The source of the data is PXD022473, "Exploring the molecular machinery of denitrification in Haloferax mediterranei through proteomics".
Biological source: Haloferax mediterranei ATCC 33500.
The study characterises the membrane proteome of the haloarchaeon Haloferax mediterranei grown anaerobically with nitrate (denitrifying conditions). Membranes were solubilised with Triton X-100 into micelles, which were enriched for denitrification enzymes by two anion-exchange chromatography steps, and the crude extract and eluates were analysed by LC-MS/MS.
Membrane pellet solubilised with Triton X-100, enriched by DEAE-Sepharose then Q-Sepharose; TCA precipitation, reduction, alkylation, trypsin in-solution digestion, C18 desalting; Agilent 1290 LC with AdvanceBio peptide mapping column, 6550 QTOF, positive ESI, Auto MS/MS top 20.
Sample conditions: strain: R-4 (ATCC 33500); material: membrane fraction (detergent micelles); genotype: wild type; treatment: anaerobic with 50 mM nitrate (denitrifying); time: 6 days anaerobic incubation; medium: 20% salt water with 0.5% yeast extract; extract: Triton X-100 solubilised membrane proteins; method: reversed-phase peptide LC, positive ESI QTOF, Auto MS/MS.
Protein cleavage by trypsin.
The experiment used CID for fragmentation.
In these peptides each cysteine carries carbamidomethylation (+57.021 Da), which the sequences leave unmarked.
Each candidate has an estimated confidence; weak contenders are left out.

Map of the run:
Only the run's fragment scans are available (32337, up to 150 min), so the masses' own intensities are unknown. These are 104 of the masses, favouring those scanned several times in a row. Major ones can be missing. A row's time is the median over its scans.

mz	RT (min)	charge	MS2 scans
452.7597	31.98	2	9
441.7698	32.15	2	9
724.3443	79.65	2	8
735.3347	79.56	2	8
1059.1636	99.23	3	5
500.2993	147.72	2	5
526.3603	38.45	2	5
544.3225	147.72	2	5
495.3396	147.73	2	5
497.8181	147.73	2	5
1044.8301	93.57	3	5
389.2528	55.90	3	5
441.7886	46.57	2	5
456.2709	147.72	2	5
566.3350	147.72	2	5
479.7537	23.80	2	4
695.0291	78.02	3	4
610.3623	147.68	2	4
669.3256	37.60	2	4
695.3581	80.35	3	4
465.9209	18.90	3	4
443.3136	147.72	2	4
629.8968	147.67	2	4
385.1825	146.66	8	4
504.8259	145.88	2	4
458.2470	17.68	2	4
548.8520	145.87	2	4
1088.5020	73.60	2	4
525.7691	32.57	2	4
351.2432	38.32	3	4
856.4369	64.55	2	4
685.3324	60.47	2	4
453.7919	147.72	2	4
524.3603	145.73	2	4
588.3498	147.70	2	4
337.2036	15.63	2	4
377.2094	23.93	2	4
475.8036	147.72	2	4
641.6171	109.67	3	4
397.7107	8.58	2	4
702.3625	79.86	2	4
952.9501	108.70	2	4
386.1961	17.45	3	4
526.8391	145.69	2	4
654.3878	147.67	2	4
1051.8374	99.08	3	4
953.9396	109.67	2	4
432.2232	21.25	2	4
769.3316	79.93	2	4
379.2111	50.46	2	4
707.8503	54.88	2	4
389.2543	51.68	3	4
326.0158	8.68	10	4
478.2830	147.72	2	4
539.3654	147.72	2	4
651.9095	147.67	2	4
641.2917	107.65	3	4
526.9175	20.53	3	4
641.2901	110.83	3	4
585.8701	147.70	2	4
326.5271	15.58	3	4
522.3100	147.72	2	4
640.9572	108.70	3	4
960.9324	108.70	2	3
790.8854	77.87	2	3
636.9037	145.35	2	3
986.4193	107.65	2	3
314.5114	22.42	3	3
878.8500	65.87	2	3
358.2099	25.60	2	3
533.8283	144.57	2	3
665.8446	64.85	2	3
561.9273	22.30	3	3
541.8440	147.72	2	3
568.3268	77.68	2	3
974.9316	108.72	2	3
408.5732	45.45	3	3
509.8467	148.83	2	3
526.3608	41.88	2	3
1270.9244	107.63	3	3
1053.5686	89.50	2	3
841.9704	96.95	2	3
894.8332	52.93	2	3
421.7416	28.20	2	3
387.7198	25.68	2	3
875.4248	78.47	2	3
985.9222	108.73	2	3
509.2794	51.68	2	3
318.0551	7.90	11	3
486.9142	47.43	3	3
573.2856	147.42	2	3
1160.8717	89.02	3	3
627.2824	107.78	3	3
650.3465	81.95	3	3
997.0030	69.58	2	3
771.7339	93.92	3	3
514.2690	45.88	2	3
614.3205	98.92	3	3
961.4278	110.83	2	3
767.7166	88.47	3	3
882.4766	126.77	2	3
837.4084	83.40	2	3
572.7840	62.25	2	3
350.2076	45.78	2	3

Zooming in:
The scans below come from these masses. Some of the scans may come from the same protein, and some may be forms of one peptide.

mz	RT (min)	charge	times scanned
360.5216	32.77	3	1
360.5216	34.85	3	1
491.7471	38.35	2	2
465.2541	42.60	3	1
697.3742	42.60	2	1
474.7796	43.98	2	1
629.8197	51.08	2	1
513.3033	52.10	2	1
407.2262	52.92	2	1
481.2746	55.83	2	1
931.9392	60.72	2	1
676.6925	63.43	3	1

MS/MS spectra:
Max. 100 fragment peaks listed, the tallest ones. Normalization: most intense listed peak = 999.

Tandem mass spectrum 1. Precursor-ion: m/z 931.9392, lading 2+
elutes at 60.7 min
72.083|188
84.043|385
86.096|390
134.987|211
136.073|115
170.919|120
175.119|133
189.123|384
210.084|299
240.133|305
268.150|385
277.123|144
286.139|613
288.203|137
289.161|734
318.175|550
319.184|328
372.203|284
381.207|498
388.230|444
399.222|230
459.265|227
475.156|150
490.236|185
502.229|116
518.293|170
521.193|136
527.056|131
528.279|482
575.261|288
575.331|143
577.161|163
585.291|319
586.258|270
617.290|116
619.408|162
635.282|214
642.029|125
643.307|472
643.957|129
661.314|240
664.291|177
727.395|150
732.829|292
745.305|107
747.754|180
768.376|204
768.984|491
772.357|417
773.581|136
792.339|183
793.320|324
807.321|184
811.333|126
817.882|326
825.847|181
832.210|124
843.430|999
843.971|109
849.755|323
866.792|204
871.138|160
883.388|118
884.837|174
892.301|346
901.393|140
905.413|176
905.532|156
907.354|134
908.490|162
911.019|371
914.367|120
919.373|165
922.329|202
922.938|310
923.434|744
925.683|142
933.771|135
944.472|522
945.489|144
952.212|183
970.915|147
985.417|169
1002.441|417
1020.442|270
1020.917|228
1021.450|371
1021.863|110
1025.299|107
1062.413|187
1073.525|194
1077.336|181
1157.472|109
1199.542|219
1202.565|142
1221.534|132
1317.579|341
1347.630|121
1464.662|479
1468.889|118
Fragment ions:
ion	m/z
imm(V)	72.083
imm(E-H2O)	84.043
imm(L/I)	86.096
y1	175.119
b3	286.139
y2	289.161
b4-H2O	381.207
y3	388.230
b4	399.222
y4	459.265
b5-H2O	528.279
b6-H2O	643.307
b6	661.314
y13 2+	732.829
b7-H2O	772.357
y15 2+	817.882
y8	843.430
b8-H2O	901.393
p-H2O 2+	922.938
p-NH3 2+	923.434
y9	944.472
b9-H2O	1002.441
b9	1020.442
y10	1073.525
y11	1202.565
y12	1317.579
y13	1464.662
Candidate: EVGLFDEETPTGEAVNR - 99%
From: carbonic anhydrase (cynT, I3R357)

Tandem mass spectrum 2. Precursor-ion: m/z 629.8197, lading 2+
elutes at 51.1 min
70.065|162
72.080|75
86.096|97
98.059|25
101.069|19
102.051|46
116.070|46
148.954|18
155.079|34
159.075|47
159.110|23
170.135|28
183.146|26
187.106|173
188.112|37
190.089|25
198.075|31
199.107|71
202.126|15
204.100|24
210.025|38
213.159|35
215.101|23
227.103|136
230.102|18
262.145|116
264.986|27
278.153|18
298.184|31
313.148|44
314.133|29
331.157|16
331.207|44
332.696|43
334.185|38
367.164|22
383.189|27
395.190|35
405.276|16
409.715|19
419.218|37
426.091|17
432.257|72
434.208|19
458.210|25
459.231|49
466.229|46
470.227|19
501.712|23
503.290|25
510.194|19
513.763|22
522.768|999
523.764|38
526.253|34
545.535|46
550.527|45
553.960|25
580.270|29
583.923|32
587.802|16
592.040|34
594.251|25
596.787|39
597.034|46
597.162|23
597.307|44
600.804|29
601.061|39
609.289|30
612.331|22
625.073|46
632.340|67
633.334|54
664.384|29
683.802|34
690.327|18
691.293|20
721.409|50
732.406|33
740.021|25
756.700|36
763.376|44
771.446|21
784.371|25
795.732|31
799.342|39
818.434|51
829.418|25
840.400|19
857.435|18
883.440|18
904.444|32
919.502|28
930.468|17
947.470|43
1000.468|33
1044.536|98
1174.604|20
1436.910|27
Fragment ions:
ion	m/z
imm(P)	70.065
imm(V)	72.080
a2	187.106
a2 13C	188.112
b2	215.101
internal PES	314.133
y8 2+	409.715
y4	432.257
y5	503.290
y10-H2O 2+	513.763
y10 2+	522.768
b6-H2O	609.289
y6	632.340
y8	818.434
y9-NH3	930.468
y9	947.470
y10	1044.536
Candidate: DVPESVEAAVSR - 99%
From: carbonic anhydrase (cynT, I3R357)
Likely interfering peptide: LPSTGDSVVVEHTSANPTGPVHVGR [z=4] - y3 331.207, y6 664.384, y7 721.409, y9 919.502

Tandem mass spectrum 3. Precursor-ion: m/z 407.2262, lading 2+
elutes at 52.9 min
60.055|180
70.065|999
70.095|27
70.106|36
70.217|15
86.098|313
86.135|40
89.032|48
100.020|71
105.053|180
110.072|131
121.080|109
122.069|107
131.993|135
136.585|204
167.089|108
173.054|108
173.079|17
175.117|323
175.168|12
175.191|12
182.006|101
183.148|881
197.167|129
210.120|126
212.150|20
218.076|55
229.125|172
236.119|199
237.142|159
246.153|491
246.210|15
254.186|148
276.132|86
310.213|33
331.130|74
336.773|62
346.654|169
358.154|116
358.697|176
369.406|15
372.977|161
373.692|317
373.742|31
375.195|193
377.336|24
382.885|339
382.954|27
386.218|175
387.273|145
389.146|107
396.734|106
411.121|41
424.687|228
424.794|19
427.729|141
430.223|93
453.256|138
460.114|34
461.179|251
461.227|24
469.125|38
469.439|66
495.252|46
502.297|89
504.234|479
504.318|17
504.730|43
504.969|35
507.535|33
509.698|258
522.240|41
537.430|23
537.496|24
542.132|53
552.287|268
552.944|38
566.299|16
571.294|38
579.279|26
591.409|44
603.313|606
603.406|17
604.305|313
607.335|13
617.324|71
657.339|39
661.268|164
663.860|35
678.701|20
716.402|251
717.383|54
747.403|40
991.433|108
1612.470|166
Fragment ions:
ion	m/z
imm(P)	70.065
imm(L/I)	86.098
y1	175.117
a2	183.148
y2-NH3	229.125
y2	246.153
b3	310.213
y6 2+	358.697
y3	375.195
y4	504.234
y5	603.313
Candidate: PLVEEAR - 99%
From: carbonic anhydrase (cynT, I3R357)

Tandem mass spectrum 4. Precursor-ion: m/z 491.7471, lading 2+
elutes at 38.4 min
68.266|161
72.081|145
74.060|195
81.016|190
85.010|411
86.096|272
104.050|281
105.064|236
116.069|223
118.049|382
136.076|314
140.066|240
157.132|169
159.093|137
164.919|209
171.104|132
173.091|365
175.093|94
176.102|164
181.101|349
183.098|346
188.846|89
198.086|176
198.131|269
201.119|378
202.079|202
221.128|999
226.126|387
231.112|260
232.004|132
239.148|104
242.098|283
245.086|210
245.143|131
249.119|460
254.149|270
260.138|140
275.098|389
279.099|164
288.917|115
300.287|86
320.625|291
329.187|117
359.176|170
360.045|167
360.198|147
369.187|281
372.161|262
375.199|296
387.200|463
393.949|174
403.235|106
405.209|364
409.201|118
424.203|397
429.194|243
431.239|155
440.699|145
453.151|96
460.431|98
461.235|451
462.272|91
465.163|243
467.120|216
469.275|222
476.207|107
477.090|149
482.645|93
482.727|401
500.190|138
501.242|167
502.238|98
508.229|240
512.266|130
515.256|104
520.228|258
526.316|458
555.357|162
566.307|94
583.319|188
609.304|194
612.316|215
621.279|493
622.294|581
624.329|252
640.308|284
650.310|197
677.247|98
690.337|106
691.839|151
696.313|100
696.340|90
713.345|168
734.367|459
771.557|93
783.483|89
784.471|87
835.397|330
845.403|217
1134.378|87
Fragment ions:
ion	m/z
imm(T)	74.060
imm(L/I)	86.096
a2	221.128
b2-H2O	231.112
b2	249.119
y6-NH3 2+	359.176
y3-H2O	387.200
y3	405.209
y7-H2O 2+	409.201
p-H2O 2+	482.727
y4	520.228
y5	621.279
y6	734.367
y7	835.397
Candidate: FTLTDETR - 99%
From: DUF541 domain-containing protein (HFX_2019, I3R651)

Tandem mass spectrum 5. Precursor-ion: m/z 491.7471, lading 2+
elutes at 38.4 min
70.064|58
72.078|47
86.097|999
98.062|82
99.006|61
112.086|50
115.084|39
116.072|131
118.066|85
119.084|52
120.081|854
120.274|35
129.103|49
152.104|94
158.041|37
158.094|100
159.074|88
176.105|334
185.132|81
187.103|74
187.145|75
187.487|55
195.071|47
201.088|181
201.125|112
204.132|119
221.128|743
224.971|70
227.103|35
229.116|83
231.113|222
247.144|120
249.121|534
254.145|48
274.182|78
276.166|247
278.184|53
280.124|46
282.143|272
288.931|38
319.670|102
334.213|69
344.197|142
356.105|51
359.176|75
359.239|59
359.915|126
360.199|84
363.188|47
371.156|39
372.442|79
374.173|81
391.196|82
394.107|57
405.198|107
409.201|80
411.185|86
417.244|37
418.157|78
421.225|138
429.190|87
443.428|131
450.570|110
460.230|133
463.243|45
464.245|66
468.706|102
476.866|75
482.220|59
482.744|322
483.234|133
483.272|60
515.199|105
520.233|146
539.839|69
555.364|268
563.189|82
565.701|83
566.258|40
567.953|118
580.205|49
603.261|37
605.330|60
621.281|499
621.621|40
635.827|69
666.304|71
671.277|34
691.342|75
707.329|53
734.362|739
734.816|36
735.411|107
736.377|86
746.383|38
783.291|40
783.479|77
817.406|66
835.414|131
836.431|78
The same precursor as scan 4 and at about the same time. Recurring here: that scan's b2, y4, y5, y6 and y7.
Fragment ions:
ion	m/z
imm(L/I)	86.097
imm(R-NH3)	112.086
imm(F)	120.081
y1-NH3	158.094
a2	221.128
b2-H2O	231.113
b2	249.121
y2	276.166
a3	334.213
b3-H2O	344.197
y6-NH3 2+	359.176
y7-H2O 2+	409.201
p-H2O 2+	482.744
p-NH3 2+	483.234
y4	520.233
y5	621.281
b6	707.329
y6	734.362
y7-H2O	817.406
y7	835.414
Candidate: FTLTDETR - 99%
From: DUF541 domain-containing protein (HFX_2019, I3R651)

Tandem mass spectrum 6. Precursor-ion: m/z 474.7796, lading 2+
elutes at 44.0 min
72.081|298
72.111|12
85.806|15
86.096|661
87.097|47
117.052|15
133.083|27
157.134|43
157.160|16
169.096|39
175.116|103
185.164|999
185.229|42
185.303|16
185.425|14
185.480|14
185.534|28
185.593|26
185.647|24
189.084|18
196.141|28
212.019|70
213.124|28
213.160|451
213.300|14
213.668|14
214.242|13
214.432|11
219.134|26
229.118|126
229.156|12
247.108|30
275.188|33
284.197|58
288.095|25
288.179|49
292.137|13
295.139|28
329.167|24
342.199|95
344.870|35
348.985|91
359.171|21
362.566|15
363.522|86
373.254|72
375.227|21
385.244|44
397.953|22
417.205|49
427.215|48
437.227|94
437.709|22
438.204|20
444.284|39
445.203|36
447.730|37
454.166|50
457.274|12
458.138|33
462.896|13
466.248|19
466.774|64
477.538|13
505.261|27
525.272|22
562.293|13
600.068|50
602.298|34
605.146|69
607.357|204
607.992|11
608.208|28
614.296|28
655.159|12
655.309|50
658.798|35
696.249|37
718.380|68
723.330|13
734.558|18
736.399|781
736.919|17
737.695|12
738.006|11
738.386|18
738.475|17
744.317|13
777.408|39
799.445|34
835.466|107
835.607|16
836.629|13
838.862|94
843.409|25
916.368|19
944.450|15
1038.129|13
Fragment ions:
ion	m/z
imm(V)	72.081
imm(L/I)	86.096
y1	175.116
a2	185.164
b2	213.160
internal VE	229.118
b3	342.199
y3	373.254
y4	444.284
b4	505.261
y5	607.357
y6-H2O	718.380
y6	736.399
y7	835.466
Candidate: LVEYAVVR - 99%
From: carbonic anhydrase (cynT, I3R357)

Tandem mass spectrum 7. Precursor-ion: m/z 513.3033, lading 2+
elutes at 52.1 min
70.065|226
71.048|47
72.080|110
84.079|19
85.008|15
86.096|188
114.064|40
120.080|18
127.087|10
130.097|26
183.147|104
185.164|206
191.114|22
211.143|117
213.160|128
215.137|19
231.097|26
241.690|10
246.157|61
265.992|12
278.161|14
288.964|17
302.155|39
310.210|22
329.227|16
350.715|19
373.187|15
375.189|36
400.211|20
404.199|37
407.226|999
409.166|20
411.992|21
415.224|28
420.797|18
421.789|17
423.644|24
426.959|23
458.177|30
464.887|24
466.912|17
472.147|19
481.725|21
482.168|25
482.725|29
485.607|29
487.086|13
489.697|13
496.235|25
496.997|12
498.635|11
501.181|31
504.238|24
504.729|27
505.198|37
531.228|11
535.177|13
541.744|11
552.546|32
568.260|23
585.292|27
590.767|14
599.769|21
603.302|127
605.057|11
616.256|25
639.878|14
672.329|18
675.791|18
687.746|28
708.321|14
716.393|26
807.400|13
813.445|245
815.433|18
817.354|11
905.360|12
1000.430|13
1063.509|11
Against scan 3, this peptide measures about 212.15 Da heavier. Shared peaks include scan 3's y2, y4 and y5.
Fragment ions:
ion	m/z
imm(P)	70.065
imm(V)	72.080
imm(L/I)	86.096
a2	185.164
internal PL	211.143
b2	213.160
y2	246.157
y5 2+	302.155
b3	310.210
y7 2+	407.226
y4	504.238
y5-H2O	585.292
y5	603.302
y6	716.393
y7	813.445
Candidate: LVPLVEEAR - 98%
From: carbonic anhydrase (cynT, I3R357)

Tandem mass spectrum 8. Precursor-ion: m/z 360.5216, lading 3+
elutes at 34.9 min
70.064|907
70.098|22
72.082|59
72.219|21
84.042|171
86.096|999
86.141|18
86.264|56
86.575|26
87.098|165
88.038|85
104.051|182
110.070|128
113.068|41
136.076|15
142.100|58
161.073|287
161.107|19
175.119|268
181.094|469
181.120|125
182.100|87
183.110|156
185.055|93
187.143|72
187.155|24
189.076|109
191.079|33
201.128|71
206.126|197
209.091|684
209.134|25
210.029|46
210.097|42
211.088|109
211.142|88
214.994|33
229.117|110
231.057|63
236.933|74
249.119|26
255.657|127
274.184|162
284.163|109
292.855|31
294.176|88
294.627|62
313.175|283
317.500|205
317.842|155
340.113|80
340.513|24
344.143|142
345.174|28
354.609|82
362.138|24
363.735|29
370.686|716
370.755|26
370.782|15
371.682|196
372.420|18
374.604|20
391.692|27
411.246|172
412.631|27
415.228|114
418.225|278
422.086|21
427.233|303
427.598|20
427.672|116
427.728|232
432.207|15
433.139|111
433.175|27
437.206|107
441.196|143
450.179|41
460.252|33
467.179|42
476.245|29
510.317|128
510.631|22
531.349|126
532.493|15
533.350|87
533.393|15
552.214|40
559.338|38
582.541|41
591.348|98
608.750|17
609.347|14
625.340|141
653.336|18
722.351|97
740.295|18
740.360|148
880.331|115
Fragment ions: none made
Candidate: no confident match

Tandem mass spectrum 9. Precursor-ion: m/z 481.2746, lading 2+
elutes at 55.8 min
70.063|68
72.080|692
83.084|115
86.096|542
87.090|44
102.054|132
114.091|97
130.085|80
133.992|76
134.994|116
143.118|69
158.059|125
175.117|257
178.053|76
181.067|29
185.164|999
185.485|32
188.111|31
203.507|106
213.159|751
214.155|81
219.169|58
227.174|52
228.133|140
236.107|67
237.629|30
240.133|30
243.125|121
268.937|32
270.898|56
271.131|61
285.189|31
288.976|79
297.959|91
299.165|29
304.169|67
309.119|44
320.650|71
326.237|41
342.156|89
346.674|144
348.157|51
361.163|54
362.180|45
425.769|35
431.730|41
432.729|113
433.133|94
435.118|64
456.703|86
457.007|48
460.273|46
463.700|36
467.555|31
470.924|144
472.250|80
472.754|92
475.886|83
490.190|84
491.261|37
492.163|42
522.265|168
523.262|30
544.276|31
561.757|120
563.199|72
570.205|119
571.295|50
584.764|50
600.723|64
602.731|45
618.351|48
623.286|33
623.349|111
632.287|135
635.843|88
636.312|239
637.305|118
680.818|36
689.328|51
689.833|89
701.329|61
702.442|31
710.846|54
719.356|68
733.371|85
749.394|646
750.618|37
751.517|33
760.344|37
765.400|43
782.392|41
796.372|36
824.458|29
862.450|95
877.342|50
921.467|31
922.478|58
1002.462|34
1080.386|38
Fragment ions:
ion	m/z
imm(V)	72.080
imm(L/I)	86.096
imm(E)	102.054
y1	175.117
a2	185.164
b2	213.159
internal IL	227.174
internal LN	228.133
internal AFE	348.157
y4	522.265
y5	636.312
y6	749.394
Candidate: VILNAFER - 90%
From: Phosphohydrolase (HFX_1883, I3R5S0)

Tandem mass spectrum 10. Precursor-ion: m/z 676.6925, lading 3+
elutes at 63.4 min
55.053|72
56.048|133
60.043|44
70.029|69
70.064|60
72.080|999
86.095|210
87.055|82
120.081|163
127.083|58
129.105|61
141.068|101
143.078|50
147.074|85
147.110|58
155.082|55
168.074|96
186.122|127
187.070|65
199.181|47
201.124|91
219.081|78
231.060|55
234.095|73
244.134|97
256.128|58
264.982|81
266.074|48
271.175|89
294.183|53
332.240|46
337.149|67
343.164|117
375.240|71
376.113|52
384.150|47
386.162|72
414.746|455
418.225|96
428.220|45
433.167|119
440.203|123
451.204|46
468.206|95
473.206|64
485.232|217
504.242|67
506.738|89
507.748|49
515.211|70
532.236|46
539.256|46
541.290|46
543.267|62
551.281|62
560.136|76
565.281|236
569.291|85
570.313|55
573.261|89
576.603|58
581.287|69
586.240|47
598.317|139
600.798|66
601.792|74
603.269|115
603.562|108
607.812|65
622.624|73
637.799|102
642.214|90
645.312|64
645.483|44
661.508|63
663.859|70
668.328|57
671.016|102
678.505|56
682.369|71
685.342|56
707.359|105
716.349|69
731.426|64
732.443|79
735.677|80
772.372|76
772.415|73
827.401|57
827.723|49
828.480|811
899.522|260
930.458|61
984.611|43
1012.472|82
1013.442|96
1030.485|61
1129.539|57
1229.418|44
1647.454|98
Fragment ions: none made
Candidate: none found

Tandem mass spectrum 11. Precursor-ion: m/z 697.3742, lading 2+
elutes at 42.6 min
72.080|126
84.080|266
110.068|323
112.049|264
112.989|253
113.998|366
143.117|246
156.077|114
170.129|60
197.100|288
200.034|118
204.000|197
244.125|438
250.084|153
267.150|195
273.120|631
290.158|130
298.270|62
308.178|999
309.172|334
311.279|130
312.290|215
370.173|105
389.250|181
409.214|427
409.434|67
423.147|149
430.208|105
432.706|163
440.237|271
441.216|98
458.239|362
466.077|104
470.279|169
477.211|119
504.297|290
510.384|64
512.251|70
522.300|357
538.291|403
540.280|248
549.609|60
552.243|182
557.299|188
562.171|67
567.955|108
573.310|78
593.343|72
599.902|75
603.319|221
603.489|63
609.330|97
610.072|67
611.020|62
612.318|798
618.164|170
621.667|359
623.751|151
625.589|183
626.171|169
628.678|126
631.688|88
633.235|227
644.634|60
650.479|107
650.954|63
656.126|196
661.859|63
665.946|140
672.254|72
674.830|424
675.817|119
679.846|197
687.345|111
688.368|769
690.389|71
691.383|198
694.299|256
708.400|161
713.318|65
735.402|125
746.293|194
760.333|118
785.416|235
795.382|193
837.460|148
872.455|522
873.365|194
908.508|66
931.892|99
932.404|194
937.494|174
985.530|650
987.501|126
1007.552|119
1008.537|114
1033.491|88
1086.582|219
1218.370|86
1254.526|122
Fragment ions:
ion	m/z
imm(V)	72.080
imm(H)	110.068
a2	143.117
y2-NH3	273.120
b3-H2O	290.158
b3	308.178
y3-NH3	370.173
b4	409.214
y4-NH3	441.216
y4	458.239
b5-H2O	504.297
b5	522.300
y5-NH3	540.280
y5	557.299
y11-H2O 2+	603.319
b6	609.330
y11 2+	612.318
y12 2+	661.859
p-H2O 2+	688.368
b7-H2O	690.389
b7	708.400
y7	785.416
b8	837.460
y8	872.455
y9	985.530
b10	1007.552
y10	1086.582
Candidate: AVHTLSVEVAPDR - 99%
From: DUF541 domain-containing protein (HFX_2019, I3R651)

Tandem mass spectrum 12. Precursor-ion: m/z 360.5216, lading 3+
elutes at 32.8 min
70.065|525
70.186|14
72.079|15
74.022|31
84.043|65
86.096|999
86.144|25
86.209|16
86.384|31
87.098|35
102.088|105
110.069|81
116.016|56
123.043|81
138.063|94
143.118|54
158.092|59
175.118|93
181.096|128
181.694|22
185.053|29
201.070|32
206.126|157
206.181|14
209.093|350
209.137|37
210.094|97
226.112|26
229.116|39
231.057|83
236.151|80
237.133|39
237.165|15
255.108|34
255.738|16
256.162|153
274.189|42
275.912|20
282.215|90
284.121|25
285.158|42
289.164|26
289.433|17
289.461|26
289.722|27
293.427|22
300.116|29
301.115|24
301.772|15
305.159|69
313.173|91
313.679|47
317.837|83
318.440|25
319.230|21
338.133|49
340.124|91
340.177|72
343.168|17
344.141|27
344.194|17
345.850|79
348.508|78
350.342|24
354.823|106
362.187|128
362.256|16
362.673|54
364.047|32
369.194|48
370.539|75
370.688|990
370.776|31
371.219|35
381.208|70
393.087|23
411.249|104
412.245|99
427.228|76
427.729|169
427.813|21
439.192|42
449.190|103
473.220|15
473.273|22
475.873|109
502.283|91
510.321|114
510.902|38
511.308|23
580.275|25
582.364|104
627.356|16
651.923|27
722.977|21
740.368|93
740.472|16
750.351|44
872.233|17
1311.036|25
Fragment ions: none made
Candidate: no reliable match

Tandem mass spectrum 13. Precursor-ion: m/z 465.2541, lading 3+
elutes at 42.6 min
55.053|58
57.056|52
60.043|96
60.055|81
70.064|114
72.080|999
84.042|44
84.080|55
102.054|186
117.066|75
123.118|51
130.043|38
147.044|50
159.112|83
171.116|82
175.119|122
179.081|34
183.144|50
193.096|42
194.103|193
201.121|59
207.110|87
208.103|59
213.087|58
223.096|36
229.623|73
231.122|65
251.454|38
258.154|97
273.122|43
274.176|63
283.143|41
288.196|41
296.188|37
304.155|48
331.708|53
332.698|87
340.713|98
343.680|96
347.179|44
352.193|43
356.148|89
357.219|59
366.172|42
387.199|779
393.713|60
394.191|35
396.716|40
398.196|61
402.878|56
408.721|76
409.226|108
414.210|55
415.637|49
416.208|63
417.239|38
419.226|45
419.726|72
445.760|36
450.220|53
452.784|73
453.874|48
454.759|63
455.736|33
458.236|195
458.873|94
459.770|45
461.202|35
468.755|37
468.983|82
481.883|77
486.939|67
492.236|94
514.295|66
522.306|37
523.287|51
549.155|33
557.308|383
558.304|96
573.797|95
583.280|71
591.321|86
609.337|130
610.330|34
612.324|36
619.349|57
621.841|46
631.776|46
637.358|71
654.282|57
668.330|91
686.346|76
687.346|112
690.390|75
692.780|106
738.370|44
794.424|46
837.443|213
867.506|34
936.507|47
Same neutral mass as scan 11, in a different charge state and at about the same time. Recurring here: scan 11's b5, b6, b8, y4, y5 and y11 2+.
Fragment ions:
ion	m/z
imm(P)	70.064
imm(V)	72.080
imm(E)	102.054
b2	171.116
y1	175.119
y3 2+	194.103
internal PD	213.087
y4 2+	229.623
y2-NH3	273.122
y6 2+	343.680
y3	387.199
b4	409.226
b8 2+	419.226
y4	458.236
b9 2+	468.755
b5	522.306
y5	557.308
b6-H2O	591.321
b6	609.337
b12 2+	610.330
y11 2+	612.324
y6-H2O	668.330
y6	686.346
b7-H2O	690.390
b8	837.443
b9	936.507
Candidate: AVHTLSVEVAPDR - 99%
From: DUF541 domain-containing protein (HFX_2019, I3R651)

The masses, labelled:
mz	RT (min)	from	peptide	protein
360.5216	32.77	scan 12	unlabelled	-
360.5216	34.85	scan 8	unlabelled	-
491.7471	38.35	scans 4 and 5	FTLTDETR	DUF541 domain-containing protein (I3R651)
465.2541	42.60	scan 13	AVHTLSVEVAPDR	DUF541 domain-containing protein (I3R651)
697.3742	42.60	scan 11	AVHTLSVEVAPDR	DUF541 domain-containing protein (I3R651)
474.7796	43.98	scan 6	LVEYAVVR	cynT
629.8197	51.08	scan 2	DVPESVEAAVSR	cynT
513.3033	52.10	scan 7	LVPLVEEAR	cynT
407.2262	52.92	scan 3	PLVEEAR	cynT
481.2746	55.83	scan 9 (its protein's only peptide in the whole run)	VILNAFER	Phosphohydrolase (I3R5S0) (rests on one peptide)
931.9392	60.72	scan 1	EVGLFDEETPTGEAVNR	cynT
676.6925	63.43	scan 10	unlabelled	-

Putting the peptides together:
- Scans 1, 2, 3, 6 and 7: 5 peptides of carbonic anhydrase (cynT, I3R357). These scans cover residues 121-166 of its 231 residues.
- Scans 4, 5, 11 and 13: 2 peptides of DUF541 domain-containing protein (HFX_2019, I3R651). These scans cover residues 121-133 and 154-161 of its 243 residues.